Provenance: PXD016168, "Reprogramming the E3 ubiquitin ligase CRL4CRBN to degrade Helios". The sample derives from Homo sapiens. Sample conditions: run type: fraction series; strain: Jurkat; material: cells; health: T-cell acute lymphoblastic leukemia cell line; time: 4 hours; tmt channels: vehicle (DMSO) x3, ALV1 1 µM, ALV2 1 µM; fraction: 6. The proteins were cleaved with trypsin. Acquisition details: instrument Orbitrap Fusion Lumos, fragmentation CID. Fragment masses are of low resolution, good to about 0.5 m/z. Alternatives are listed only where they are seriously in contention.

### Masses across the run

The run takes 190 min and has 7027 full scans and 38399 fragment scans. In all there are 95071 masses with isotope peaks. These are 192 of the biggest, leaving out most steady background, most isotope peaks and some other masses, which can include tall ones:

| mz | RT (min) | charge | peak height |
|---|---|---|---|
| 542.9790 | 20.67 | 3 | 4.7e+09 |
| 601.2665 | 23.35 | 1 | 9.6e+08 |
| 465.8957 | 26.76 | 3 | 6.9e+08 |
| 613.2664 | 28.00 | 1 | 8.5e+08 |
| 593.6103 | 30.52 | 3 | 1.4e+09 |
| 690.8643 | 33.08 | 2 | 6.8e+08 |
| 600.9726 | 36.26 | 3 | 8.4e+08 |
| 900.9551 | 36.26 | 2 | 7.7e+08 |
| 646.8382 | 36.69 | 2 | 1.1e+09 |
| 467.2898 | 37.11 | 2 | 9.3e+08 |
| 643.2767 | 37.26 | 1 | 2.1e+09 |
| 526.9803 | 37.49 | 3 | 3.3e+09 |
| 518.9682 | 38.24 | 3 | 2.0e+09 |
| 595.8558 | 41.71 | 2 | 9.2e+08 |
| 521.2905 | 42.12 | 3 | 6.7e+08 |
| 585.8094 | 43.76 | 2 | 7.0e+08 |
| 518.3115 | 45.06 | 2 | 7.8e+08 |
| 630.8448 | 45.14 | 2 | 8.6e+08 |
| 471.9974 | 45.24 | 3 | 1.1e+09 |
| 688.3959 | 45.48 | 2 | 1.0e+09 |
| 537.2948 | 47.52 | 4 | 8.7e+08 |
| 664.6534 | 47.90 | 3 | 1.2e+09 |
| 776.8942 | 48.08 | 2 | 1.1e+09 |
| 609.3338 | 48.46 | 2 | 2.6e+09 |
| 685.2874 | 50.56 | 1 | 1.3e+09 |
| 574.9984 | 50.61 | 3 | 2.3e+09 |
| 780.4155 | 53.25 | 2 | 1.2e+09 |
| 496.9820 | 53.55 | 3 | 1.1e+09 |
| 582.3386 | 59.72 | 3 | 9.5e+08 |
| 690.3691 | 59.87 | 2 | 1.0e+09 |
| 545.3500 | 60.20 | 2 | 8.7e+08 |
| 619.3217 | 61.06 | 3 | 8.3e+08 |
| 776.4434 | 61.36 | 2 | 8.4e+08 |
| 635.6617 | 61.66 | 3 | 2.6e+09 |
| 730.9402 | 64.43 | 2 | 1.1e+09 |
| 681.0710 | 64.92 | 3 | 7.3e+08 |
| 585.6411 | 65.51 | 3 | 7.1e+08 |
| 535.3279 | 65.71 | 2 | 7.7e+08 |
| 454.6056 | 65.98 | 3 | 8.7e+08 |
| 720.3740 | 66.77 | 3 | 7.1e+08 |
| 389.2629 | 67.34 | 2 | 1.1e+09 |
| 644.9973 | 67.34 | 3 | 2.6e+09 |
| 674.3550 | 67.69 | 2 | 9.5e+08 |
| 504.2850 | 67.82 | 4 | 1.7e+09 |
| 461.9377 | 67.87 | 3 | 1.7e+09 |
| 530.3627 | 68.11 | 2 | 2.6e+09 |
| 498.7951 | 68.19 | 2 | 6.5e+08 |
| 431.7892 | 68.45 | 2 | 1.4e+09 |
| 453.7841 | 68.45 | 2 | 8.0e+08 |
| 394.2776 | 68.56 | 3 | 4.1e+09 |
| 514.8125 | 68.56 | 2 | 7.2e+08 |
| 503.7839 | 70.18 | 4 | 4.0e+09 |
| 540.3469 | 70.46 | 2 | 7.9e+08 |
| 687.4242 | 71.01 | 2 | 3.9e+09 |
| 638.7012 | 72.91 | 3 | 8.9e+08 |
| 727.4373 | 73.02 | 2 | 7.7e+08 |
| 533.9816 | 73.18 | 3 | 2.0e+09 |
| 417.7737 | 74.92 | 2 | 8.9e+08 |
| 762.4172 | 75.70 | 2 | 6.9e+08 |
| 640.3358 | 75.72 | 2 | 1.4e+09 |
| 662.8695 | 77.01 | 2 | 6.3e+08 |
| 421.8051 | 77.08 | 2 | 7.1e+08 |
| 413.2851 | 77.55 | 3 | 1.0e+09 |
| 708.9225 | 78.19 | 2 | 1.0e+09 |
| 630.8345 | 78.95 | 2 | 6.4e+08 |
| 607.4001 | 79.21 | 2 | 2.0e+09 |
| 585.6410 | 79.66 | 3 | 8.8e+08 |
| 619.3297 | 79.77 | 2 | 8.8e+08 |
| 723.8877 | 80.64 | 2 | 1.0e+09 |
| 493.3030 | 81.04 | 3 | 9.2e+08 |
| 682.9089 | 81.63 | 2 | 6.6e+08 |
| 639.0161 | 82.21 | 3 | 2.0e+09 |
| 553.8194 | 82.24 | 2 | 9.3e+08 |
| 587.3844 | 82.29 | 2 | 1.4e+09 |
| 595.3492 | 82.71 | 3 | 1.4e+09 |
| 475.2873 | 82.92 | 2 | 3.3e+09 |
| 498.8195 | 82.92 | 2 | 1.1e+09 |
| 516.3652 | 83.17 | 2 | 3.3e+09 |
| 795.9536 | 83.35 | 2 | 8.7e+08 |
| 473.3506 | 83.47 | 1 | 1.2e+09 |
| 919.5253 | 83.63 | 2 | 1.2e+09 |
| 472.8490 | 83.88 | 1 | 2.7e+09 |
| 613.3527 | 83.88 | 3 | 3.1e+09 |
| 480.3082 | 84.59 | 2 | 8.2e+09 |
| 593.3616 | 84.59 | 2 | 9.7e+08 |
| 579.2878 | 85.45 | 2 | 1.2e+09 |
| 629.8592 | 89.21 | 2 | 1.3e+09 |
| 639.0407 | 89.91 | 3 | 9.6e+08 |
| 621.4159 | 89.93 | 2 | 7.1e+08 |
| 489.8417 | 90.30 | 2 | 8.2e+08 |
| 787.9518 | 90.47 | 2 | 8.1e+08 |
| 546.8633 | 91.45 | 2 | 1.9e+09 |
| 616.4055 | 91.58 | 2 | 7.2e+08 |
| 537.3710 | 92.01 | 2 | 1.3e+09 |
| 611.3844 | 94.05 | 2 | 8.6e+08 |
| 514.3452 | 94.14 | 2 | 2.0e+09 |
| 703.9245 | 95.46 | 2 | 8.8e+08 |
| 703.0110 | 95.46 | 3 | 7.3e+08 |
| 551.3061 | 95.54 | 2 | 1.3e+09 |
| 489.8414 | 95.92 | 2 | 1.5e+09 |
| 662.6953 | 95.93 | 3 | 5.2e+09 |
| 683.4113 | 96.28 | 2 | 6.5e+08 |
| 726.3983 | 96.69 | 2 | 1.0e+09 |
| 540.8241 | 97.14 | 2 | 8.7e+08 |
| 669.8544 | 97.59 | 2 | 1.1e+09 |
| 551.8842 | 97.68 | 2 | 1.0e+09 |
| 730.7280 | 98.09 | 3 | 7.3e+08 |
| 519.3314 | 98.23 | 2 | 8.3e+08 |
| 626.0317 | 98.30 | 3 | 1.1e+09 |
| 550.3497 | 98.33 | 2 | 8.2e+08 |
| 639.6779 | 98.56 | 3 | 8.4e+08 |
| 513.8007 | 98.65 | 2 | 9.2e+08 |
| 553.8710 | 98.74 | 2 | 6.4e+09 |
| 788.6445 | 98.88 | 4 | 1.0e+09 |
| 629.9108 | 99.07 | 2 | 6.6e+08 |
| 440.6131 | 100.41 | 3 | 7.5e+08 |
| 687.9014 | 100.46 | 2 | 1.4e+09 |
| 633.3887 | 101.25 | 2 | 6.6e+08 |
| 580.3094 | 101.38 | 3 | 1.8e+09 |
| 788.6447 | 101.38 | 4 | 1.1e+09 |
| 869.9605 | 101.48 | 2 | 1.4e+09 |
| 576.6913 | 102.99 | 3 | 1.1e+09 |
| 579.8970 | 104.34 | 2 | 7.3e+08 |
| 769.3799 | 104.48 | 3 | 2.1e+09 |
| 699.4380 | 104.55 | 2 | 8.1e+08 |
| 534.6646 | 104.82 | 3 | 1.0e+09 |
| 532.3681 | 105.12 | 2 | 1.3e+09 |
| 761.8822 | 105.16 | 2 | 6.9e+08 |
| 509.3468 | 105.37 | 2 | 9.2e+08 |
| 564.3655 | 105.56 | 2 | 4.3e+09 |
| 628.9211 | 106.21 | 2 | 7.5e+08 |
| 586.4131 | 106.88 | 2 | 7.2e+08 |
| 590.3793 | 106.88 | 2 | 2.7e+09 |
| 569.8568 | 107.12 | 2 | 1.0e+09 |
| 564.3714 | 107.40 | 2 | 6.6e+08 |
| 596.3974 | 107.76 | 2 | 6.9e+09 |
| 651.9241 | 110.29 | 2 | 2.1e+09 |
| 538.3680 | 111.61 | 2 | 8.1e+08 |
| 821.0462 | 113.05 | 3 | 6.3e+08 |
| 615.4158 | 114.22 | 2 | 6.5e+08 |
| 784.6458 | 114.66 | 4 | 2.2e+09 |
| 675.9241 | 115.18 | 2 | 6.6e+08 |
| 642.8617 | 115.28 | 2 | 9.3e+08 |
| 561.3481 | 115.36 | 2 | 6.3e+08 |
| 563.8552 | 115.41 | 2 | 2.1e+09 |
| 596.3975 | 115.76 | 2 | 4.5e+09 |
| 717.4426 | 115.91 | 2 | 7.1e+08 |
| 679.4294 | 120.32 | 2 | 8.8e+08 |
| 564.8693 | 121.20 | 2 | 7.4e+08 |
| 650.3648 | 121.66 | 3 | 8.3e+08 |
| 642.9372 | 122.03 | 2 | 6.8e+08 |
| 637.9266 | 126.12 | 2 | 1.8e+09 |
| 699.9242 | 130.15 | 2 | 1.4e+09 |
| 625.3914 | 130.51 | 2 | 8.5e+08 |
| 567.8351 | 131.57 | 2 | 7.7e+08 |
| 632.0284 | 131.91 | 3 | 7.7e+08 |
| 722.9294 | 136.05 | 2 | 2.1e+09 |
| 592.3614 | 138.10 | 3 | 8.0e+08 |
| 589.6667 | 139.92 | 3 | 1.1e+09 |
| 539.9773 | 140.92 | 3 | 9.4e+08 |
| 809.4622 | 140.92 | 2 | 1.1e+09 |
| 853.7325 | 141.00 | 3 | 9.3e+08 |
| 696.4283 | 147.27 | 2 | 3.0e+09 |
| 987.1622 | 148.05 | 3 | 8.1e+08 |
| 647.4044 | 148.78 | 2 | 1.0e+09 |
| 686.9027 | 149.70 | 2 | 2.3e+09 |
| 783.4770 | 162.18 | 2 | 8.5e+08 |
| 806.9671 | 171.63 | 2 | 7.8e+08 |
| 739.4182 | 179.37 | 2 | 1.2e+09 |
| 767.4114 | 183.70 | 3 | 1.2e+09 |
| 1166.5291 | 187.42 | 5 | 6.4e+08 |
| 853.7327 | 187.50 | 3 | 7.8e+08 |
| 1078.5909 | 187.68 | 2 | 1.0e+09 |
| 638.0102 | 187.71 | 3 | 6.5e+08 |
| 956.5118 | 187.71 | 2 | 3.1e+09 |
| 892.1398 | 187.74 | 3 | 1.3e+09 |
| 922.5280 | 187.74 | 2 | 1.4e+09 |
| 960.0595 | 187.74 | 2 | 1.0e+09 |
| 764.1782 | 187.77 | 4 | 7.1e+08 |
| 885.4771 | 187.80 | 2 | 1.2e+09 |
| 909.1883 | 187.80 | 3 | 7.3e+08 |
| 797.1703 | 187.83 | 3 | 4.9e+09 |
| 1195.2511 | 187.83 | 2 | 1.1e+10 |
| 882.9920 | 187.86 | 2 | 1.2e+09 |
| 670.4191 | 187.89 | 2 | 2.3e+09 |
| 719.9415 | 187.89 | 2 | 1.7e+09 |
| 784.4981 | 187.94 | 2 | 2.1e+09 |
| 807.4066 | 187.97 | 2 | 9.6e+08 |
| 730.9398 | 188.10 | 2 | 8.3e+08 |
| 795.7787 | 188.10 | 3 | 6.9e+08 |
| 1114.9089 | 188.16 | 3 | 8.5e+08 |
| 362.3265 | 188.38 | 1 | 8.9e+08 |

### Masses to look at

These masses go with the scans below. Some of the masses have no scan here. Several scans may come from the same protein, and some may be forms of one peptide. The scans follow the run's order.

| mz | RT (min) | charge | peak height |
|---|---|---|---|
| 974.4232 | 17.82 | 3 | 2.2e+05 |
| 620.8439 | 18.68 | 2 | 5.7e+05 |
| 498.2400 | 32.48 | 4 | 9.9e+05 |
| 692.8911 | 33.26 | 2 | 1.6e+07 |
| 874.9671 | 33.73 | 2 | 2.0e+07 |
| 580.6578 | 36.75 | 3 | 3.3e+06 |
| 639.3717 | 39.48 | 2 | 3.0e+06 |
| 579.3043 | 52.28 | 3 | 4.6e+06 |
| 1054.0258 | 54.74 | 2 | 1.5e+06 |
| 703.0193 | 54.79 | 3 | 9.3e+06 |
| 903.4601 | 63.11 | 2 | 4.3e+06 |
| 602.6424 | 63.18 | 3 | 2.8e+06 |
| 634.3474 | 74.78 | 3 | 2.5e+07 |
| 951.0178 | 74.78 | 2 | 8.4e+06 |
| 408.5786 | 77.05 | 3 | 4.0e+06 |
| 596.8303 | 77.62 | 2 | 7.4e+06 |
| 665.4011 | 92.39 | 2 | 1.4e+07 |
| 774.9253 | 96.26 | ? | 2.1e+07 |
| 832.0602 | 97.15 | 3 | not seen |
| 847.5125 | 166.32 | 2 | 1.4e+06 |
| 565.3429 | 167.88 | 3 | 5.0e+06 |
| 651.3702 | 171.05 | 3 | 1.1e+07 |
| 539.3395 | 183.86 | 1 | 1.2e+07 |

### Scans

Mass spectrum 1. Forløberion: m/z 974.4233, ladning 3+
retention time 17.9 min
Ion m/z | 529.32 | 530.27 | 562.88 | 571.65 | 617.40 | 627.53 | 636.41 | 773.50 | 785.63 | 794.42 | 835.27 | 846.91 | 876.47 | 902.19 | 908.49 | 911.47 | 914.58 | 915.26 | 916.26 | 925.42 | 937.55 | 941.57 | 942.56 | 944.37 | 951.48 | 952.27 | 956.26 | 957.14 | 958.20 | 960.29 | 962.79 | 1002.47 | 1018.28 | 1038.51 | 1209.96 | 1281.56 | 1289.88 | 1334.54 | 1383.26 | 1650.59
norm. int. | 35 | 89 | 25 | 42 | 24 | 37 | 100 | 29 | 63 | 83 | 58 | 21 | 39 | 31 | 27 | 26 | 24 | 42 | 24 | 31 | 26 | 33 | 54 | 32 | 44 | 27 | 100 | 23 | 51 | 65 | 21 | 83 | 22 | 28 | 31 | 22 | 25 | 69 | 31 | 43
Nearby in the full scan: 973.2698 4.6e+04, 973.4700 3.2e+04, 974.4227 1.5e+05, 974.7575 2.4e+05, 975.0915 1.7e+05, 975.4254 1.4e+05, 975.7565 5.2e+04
Interpreted peaks: 958.20 (y7); 636.41 (y10²⁺ +ESP); 794.42 (y13²⁺ +NSD); 530.27 (y13³⁺); 960.29 (y16²⁺ +C(cam)GD); 1018.28 (y17²⁺ +D); 1209.96 (y21²⁺); 1289.88 (y22²⁺ +C(cam)); 617.40 (b3 +(tmt)-LC(cam)N); 773.50 (b5 +GV); 1002.47 (b7 +ND); 1334.54 (b10 +C(cam)GD); 1650.59 (b13 +NSD); 1038.51 (y8-NH3)
ID: (tmt)-LC(cam)NGVNDC(cam)GDNSDESPQQNC(cam)RPR [90%]

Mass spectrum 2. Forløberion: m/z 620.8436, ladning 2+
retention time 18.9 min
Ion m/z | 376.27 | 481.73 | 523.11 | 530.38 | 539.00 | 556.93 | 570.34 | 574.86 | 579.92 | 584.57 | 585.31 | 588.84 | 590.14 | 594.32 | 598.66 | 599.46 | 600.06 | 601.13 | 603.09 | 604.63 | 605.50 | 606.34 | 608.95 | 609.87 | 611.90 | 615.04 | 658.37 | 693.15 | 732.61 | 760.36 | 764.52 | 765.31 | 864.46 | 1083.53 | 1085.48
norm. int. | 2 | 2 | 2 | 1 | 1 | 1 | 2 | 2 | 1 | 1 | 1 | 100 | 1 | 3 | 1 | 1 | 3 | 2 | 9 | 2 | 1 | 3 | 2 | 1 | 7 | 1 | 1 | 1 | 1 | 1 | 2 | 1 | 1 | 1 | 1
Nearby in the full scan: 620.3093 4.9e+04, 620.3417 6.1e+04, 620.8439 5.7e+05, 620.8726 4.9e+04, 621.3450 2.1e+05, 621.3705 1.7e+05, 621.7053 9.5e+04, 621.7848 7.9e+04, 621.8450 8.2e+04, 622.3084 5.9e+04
Interpreted peaks: 611.90 (precursor-H2O²⁺)
ID: (tmt)-M(ox)VC(cam)TGAK(tmt) [95%]

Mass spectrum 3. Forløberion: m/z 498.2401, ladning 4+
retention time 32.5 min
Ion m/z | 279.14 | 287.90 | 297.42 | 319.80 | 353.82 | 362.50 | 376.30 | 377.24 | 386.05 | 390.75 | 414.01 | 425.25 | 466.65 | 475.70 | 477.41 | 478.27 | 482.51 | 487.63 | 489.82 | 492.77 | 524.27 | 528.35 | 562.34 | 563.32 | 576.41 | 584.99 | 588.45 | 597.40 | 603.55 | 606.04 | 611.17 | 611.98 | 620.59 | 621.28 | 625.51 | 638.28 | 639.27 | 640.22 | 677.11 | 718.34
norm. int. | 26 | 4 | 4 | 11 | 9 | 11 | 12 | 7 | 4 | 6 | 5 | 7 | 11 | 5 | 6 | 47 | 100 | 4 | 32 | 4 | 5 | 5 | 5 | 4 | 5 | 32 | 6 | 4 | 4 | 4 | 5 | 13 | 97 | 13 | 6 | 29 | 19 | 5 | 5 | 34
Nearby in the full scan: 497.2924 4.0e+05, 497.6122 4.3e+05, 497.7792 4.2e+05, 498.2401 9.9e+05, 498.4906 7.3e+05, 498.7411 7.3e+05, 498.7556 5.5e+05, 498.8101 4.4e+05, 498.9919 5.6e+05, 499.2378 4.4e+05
Interpreted peaks: 376.30 (y3 +NSR); 562.34 (y4 +W); 584.99 (y9²⁺); 620.59 (y10²⁺ +A); 489.82 (y12³⁺ +NL); 524.27 (b2 +(tmt)-FM(ox)); 638.28 (b3 +N); 319.80 (b3²⁺); 621.28 (b3-NH3)
ID: (tmt)-FM(ox)NLANHHAM(ox)WNSR [99%]

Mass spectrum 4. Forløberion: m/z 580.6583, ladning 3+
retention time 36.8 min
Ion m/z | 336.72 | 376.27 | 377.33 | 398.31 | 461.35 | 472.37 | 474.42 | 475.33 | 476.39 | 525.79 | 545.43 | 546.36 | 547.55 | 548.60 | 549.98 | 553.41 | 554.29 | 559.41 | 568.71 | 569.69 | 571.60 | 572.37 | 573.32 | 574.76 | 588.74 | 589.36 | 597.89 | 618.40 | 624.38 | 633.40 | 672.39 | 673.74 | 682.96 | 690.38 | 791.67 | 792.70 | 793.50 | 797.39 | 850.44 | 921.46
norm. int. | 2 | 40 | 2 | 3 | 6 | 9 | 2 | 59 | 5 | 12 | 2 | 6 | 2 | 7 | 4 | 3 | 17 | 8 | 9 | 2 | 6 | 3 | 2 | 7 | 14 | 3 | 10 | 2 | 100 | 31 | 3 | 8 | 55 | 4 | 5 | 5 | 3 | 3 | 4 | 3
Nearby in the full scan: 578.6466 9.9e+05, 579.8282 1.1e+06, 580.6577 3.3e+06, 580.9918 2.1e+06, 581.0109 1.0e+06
Interpreted peaks: 376.27 (y1 +K(tmt)); 475.33 (y2 +V); 546.36 (y3 +A); 633.40 (y4 +S); 690.38 (y5 +G); 398.31 (b2 +(tmt)-PA); 624.38 (b4 +PE); 850.44 (b6 +PE); 921.46 (b7 +A); 461.35 (b7²⁺); 525.79 (b8²⁺ +E); 554.29 (b9²⁺ +G); 597.89 (b10²⁺ +S); 682.96 (b12²⁺ +AV); 588.74 (b10-H2O²⁺); 673.74 (b12-H2O²⁺); 377.33 (y1+i); 476.39 (y2+i); 547.55 (y3+i)
ID: (tmt)-PAPEPEAEGSAVK(tmt) [99%]

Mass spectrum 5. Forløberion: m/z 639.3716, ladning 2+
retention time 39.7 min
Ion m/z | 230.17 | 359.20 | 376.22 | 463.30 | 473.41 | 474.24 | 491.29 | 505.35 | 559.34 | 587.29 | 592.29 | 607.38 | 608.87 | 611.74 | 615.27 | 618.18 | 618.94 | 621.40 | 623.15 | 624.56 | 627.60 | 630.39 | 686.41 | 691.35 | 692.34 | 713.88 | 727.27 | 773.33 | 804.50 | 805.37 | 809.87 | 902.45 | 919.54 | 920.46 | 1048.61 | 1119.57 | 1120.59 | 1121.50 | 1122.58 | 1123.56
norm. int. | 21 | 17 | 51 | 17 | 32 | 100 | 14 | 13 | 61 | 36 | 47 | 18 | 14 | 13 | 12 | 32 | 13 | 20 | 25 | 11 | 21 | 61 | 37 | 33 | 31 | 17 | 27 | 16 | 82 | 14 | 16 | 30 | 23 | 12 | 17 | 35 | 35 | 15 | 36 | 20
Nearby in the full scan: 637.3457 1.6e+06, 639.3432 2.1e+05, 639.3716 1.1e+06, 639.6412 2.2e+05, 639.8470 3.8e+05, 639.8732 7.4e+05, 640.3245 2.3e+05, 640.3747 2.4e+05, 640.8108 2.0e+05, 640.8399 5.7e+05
Interpreted peaks: 376.22 (y1 +K(tmt)); 505.35 (y2 +E); 592.29 (y3 +S); 691.35 (y4 +V); 804.50 (y5 +L); 919.54 (y6 +D); 359.20 (b1 +(tmt)-E); 474.24 (b2 +D); 587.29 (b3 +L); 686.41 (b4 +V); 773.33 (b5 +S); 902.45 (b6 +E); 559.34 (a3); 630.39 (precursor-H2O²⁺); 805.37 (y5+i); 920.46 (y6+i)
ID: (tmt)-EDLVSEK(tmt) [99%]

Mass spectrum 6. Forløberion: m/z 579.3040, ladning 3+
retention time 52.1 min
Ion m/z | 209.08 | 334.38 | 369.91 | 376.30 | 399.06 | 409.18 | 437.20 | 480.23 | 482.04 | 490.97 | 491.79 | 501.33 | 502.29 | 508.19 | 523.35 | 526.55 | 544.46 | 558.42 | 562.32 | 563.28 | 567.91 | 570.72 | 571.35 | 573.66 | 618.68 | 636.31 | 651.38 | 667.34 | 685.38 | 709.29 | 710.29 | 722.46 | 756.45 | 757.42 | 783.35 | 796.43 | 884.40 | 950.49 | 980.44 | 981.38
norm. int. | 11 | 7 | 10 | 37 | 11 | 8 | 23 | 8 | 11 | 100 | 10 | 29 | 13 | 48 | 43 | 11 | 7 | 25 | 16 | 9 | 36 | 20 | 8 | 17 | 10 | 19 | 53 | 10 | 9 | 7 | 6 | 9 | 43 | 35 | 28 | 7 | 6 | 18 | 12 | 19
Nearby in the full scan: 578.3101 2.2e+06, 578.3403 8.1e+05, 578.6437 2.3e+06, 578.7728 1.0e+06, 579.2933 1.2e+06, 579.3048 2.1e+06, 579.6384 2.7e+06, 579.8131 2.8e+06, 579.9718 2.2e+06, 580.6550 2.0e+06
Interpreted peaks: 562.32 (y4); 709.29 (y5 +F); 796.43 (y6 +S); 980.44 (y8 +PS); 490.97 (y8²⁺); 526.55 (y9²⁺ +A); 618.68 (y11²⁺ +PS); 501.33 (b3 +(tmt)-TGI); 685.38 (b5 +PS); 756.45 (b6 +A); 667.34 (b5-H2O); 399.06 (y3 or y6²⁺); 573.66 (precursor-H2O³⁺)
ID: (tmt)-TGIPSAPSSFYSHR [99%]

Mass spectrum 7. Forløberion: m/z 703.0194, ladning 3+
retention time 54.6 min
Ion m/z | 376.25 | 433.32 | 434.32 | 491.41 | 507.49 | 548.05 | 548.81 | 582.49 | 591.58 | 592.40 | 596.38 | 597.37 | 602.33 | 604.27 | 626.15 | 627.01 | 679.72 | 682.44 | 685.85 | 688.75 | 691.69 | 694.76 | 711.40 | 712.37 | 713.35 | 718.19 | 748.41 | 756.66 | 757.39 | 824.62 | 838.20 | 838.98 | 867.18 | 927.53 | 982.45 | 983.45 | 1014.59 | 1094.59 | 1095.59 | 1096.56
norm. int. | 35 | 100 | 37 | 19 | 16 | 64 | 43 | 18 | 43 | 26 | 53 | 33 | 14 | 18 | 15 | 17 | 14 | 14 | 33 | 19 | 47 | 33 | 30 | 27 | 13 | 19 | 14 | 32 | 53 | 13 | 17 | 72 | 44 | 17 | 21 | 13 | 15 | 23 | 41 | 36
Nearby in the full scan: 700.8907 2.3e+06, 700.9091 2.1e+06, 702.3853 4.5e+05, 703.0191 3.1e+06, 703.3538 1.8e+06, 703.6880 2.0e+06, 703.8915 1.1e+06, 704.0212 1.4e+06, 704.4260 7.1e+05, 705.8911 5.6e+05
Interpreted peaks: 376.25 (y1 +K(tmt)); 433.32 (y2 +G); 596.38 (y3 +Y); 711.40 (y4 +D); 507.49 (y7²⁺ +SSQ); 491.41 (b6²⁺); 1094.59 (b7 +I); 548.05 (b7²⁺); 591.58 (b8²⁺ +S); 756.66 (b11²⁺ +SQD); 838.20 (b12²⁺ +Y); 582.49 (b8-H2O²⁺); 434.32 (y2+i)
ID: (tmt)-YM(ox)SPEQISSQDYGK(tmt) [99%]

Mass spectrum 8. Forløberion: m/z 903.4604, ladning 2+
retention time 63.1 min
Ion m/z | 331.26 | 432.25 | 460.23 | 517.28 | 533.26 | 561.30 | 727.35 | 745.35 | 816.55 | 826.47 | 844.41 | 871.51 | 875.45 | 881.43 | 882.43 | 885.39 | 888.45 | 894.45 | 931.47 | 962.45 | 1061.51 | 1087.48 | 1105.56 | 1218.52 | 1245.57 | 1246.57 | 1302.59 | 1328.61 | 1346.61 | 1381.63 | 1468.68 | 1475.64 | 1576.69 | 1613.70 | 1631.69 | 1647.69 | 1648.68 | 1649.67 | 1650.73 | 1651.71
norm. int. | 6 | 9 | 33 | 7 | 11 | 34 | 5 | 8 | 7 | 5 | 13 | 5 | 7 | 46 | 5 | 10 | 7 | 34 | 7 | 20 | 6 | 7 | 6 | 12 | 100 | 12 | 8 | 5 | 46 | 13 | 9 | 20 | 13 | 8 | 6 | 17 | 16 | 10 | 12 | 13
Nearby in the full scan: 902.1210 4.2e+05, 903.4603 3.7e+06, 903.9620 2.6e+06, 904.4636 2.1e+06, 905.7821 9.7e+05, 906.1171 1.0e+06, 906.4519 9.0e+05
Interpreted peaks: 875.45 (y7); 962.45 (y8 +S); 1061.51 (y9 +V); 1245.57 (y11 +PS); 1346.61 (y12 +T); 1475.64 (y13 +E); 331.26 (b1 +(tmt)-T); 460.23 (b2 +E); 561.30 (b3 +T); 745.35 (b5 +PS); 844.41 (b6 +V); 931.47 (b7 +S); 1105.56 (b9 +SS); 1218.52 (b10 +L); 1381.63 (b11 +Y); 1468.68 (b12 +S); 1631.69 (b13 +Y); 1328.61 (y12-H2O); 727.35 (b5-H2O); 826.47 (b6-H2O); 1087.48 (b9-H2O); 1613.70 (b13-H2O); 432.25 (a2); 533.26 (a3); 816.55 (a6); 894.45 (precursor-H2O²⁺); 1246.57 (y11+i)
ID: (tmt)-TETPSVSSSLYSYR [99%]

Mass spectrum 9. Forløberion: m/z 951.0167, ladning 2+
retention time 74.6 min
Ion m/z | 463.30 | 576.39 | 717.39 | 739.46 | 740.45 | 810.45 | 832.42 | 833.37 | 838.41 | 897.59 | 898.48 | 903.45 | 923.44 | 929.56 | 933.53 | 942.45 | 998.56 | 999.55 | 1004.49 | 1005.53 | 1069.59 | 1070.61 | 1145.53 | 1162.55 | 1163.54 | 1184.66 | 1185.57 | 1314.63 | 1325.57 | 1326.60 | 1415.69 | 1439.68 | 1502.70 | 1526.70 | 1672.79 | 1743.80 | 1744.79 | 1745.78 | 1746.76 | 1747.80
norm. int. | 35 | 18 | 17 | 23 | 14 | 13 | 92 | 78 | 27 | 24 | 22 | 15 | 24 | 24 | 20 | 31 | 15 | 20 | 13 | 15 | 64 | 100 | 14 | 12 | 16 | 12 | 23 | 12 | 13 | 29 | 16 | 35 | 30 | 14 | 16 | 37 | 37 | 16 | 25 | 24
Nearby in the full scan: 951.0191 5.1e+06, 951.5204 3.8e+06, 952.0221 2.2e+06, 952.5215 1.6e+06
Interpreted peaks: 463.30 (y2 +SK(tmt)); 576.39 (y3 +I); 739.46 (y4 +Y); 810.45 (y5 +A); 897.59 (y6 +S); 998.56 (y7 +T); 1069.59 (y8 +A); 1184.66 (y9 +D); 717.39 (b5); 832.42 (b6 +D); 903.45 (b7 +A); 1004.49 (b8 +T); 1162.55 (b10 +SA); 1325.57 (b11 +Y); 942.45 (precursor-H2O²⁺); 740.45 (y4+i)
ID: (tmt)-GLSTEDATSAYISK(tmt) [99%]

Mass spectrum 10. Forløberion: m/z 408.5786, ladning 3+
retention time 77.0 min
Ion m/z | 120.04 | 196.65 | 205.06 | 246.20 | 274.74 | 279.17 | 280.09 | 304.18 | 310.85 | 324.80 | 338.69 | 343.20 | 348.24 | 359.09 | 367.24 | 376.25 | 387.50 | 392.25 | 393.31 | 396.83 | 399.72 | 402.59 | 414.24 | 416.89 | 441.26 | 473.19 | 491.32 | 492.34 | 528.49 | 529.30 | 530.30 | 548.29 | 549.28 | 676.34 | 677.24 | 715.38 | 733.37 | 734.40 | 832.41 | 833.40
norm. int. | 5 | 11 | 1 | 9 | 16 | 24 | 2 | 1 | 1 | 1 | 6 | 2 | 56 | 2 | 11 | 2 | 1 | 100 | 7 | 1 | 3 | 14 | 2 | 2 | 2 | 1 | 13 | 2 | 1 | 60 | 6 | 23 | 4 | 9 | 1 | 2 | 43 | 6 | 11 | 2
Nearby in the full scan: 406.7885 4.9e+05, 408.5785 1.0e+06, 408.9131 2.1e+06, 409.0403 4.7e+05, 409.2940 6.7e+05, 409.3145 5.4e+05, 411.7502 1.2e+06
Interpreted peaks: 376.25 (y1 +K(tmt)); 733.37 (y5); 367.24 (y5²⁺); 491.32 (b2 +(tmt)-FN); 246.20 (b2²⁺); 715.38 (y5-H2O); 274.74 (y3²⁺ or b3²⁺); 548.29 (y3 or b3); 676.34 (b4 or y4); 402.59 (precursor-H2O³⁺); 120.04 (imm(F)); 492.34 (b2+i); 734.40 (y5+i)
ID: (tmt)-FNGQATK(tmt) [75%]

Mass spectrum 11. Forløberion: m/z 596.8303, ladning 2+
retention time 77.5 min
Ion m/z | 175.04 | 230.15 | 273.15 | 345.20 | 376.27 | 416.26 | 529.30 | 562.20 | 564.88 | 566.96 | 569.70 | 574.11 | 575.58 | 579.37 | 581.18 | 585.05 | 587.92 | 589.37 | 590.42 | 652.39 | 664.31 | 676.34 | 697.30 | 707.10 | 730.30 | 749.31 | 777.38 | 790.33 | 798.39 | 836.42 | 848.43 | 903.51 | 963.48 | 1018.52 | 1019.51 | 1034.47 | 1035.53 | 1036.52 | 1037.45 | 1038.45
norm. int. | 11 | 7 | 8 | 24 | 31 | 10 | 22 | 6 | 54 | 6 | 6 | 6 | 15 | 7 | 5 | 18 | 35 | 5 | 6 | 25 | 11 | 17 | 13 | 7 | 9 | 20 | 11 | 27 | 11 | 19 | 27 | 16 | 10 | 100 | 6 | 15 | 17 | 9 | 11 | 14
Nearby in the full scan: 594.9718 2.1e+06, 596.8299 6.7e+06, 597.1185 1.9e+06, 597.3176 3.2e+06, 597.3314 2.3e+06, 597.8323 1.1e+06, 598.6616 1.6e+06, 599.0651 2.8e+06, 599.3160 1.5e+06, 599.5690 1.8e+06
Interpreted peaks: 175.04 (y1 +R); 664.31 (y5); 777.38 (y6 +L); 848.43 (y7 +A); 345.20 (b1 +(tmt)-D); 416.26 (b2 +A); 529.30 (b3 +L); 676.34 (b4 +F); 790.33 (b5 +N); 903.51 (b6 +I); 1018.52 (b7 +D); 273.15 (y2-NH3); 587.92 (precursor-H2O²⁺); 1019.51 (b7+i)
ID: (tmt)-DALFNIDR [99%]

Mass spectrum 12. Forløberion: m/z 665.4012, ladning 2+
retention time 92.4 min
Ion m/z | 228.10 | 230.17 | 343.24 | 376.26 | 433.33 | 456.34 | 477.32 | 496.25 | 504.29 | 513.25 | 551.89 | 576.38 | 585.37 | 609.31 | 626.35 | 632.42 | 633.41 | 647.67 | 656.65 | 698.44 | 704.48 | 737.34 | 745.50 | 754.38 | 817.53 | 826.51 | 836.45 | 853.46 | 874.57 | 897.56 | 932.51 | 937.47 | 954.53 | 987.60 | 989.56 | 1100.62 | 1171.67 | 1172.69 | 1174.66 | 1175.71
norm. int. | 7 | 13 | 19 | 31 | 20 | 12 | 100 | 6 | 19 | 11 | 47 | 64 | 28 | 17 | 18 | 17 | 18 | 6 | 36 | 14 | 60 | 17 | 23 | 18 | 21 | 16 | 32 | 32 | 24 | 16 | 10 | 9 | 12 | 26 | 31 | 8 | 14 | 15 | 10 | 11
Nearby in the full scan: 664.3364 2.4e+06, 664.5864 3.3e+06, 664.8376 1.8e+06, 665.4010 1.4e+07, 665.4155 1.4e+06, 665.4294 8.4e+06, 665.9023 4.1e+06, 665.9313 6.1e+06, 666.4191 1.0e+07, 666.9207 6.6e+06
Interpreted peaks: 376.26 (y1 +K(tmt)); 477.32 (y2 +T); 576.38 (y3 +V); 704.48 (y4 +Q); 817.53 (y5 +L); 932.51 (y6 +D); 989.56 (y7 +G); 551.89 (y8²⁺ +I); 228.10 (b2 +LN); 513.25 (b5 +IGD); 626.35 (b6 +L); 754.38 (b7 +Q); 853.46 (b8 +V); 954.53 (b9 +T); 496.25 (b5-NH3); 609.31 (b6-NH3); 737.34 (b7-NH3); 836.45 (b8-NH3); 937.47 (b9-NH3); 656.65 (precursor-H2O²⁺)
ID: LNIGDLQVTK(tmt) [99%]

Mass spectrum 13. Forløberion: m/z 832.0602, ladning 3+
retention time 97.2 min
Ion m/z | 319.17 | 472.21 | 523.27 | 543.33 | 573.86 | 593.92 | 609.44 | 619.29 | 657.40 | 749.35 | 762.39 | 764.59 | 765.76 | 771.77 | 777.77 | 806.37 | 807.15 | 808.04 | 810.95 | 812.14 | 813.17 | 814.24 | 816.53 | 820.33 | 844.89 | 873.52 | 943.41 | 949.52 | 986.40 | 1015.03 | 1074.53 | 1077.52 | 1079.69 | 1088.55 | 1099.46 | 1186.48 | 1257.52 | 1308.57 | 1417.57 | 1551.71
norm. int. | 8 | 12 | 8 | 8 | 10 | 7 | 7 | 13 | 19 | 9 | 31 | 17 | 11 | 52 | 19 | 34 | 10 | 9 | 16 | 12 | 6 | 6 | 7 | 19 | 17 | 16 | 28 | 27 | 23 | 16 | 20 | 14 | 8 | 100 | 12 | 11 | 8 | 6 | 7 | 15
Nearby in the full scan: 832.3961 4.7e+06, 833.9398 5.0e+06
Interpreted peaks: 319.17 (y2 +HY); 523.27 (y4 +GF); 749.35 (y6 +PE); 806.37 (y7 +G); 943.41 (y8 +H); 472.21 (y8²⁺); 1099.46 (y10 +GV); 1186.48 (y11 +S); 593.92 (y11²⁺); 1257.52 (y12 +A); 1417.57 (y13 +C(cam)); 543.33 (b3 +(tmt)-LTV); 657.40 (b4 +N); 820.33 (b5 +Y); 949.52 (b6 +E); 1077.52 (b7 +Q); 619.29 (b8²⁺ +C(cam)); 1308.57 (b9 +A); 1551.71 (b12 +SGV); 844.89 (b13²⁺ +H); 873.52 (b14²⁺ +G); 986.40 (b16²⁺ +PE); 1015.03 (b17²⁺ +G); 1088.55 (b18²⁺ +F); 771.77 (b19³⁺ +H); 1079.69 (b18-H2O²⁺)
ID: (tmt)-LTVNYEQC(cam)ASGVHGPEGFHY [99%]

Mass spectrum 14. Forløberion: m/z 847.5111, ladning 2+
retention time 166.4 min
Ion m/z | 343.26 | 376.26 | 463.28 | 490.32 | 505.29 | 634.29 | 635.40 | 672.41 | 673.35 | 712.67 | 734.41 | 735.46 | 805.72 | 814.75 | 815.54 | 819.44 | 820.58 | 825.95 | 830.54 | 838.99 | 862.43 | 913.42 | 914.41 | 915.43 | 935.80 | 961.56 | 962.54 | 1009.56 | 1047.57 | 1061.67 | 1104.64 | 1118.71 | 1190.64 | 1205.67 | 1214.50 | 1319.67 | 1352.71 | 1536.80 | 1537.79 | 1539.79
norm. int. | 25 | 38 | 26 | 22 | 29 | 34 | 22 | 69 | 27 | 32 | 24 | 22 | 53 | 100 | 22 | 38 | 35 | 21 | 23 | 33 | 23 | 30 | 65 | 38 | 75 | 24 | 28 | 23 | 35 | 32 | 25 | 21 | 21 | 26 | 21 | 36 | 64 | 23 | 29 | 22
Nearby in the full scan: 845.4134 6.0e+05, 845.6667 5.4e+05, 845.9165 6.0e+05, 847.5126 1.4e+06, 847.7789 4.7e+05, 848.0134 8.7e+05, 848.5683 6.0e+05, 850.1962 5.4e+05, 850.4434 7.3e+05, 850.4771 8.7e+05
Interpreted peaks: 376.26 (y1 +K(tmt)); 505.29 (y2 +E); 634.29 (y3 +E); 343.26 (b1 +(tmt)-I); 490.32 (b2 +F); 961.56 (b7); 830.54 (b6-H2O)
ID: (tmt)-IFTGSLLVEEK(tmt) [90%]

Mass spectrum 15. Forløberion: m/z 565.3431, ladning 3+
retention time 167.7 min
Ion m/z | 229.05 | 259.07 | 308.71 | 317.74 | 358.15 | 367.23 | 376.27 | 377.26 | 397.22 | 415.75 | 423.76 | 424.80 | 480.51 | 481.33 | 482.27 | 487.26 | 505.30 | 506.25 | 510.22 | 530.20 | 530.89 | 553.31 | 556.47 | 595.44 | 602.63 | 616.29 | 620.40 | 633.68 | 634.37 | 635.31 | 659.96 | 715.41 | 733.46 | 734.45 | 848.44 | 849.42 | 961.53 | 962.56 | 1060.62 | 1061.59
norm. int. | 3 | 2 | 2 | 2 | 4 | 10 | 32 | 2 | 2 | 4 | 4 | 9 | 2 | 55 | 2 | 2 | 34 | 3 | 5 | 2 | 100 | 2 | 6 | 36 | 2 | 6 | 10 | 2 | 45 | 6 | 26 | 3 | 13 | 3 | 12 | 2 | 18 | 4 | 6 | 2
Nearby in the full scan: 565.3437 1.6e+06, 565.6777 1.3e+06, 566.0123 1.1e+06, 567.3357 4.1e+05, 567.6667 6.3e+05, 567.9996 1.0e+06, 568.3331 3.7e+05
Same neutral mass as scan 14, at another charge. Shared peaks include that scan's b7, y1, y2 and y3.
Interpreted peaks: 376.27 (y1 +K(tmt)); 505.30 (y2 +E); 634.37 (y3 +E); 317.74 (y3²⁺); 733.46 (y4 +V); 367.23 (y4²⁺); 423.76 (y5²⁺ +L); 480.51 (y6²⁺ +L); 848.44 (b6); 424.80 (b6²⁺); 961.53 (b7 +L); 481.33 (b7²⁺); 1060.62 (b8 +V); 530.89 (b8²⁺); 595.44 (b9²⁺ +E); 659.96 (b10²⁺ +E); 487.26 (y2-H2O); 616.29 (y3-H2O); 715.41 (y4-H2O); 620.40 (a4); 377.26 (y1+i); 506.25 (y2+i); 635.31 (y3+i); 734.45 (y4+i); 849.42 (b6+i); 962.56 (b7+i); 1061.59 (b8+i)
ID: (tmt)-IFTGSLLVEEK(tmt) [99%]

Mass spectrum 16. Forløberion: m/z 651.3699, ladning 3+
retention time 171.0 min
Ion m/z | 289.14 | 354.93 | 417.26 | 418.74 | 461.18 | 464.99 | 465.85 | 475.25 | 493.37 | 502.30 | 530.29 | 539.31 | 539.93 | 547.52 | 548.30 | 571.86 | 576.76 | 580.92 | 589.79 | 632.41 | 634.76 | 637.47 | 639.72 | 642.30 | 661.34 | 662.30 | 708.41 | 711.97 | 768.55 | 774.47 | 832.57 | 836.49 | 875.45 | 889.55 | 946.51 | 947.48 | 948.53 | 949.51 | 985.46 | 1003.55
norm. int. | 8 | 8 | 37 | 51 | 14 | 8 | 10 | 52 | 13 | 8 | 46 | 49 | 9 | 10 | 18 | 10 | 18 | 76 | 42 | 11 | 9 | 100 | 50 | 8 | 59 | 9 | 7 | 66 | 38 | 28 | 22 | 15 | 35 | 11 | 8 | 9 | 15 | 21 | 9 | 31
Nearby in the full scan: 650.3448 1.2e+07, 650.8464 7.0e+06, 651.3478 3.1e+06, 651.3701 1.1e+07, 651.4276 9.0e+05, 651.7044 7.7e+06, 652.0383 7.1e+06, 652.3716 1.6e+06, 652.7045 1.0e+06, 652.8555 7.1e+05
Interpreted peaks: 289.14 (y2 +NR); 417.26 (y3 +Q); 530.29 (y4 +L); 661.34 (y5 +M); 774.47 (y6 +L); 875.45 (y7 +T); 1003.55 (y8 +Q); 502.30 (y8²⁺); 708.41 (b4); 354.93 (b4²⁺); 836.49 (b5 +Q); 418.74 (b5²⁺); 949.51 (b6 +I); 475.25 (b6²⁺); 539.31 (b7²⁺ +Q); 589.79 (b8²⁺ +T); 711.97 (b10²⁺ +LM); 768.55 (b11²⁺ +L); 832.57 (b12²⁺ +Q); 889.55 (b13²⁺ +N); 493.37 (y8-H2O²⁺); 580.92 (b8-H2O²⁺); 637.47 (b9-H2O²⁺); 662.30 (y5+i)
ID: (tmt)-HLLDQIQTLMLQNR [99%]

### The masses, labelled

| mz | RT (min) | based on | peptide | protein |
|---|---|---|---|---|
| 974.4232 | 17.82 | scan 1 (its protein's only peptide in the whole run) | (tmt)-LC(cam)NGVNDC(cam)GDNSDESPQQNC(cam)RPR | LRP4 (rests on one peptide) |
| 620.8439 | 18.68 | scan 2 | (tmt)-M(ox)VC(cam)TGAK(tmt) | TBP (or a close relative) |
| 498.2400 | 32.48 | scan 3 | (tmt)-FM(ox)NLANHHAM(ox)WNSR | ECPAS |
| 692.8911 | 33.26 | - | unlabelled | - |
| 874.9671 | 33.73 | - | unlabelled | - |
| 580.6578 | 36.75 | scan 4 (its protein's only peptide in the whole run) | (tmt)-PAPEPEAEGSAVK(tmt) | MEF2D (rests on one peptide) |
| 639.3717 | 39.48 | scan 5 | (tmt)-EDLVSEK(tmt) | CCDC88A |
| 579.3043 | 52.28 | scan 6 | (tmt)-TGIPSAPSSFYSHR | ALMS1 |
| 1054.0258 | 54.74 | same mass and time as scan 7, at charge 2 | (tmt)-YM(ox)SPEQISSQDYGK(tmt) | EIF2AK2 |
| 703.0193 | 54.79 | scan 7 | (tmt)-YM(ox)SPEQISSQDYGK(tmt) | EIF2AK2 |
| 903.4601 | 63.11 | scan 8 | (tmt)-TETPSVSSSLYSYR | ALMS1 |
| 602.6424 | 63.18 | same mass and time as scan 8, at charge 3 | (tmt)-TETPSVSSSLYSYR | ALMS1 |
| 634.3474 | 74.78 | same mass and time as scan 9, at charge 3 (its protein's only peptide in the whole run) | (tmt)-GLSTEDATSAYISK(tmt) | ACBD7 (rests on one peptide) |
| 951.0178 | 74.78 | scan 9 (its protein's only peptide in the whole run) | (tmt)-GLSTEDATSAYISK(tmt) | ACBD7 (rests on one peptide) |
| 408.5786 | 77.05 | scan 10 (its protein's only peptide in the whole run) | (tmt)-FNGQATK(tmt) (uncertain) | MYPN, if the peptide is right (rests on one peptide) |
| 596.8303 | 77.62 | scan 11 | (tmt)-DALFNIDR | ALMS1 |
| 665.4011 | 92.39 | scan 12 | LNIGDLQVTK(tmt) | PSMD13 |
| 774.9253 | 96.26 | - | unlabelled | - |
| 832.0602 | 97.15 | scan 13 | (tmt)-LTVNYEQC(cam)ASGVHGPEGFHY | EIF2AK2 |
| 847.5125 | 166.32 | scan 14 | (tmt)-IFTGSLLVEEK(tmt) | MADD |
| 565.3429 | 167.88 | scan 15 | (tmt)-IFTGSLLVEEK(tmt) | MADD |
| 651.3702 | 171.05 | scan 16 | (tmt)-HLLDQIQTLMLQNR | CCDC88A |
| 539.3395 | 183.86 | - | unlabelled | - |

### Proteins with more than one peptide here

- Scans 5 and 16: 2 peptides of Girdin (CCDC88A, Q3V6T2). These scans cover residues 909-915 and 1326-1339 of its 1871 residues.
- Scans 6, 8 and 11: 3 peptides of Centrosome-associated protein ALMS1 (ALMS1, Q8TCU4). These scans cover residues 898-911, 1702-1715 and 4077-4084 of its 4168 residues.
- Scans 7 and 13: 2 peptides of Interferon-induced, double-stranded RNA-activated protein kinase (EIF2AK2, P19525). These scans cover residues 114-133 and 454-467 of its 551 residues.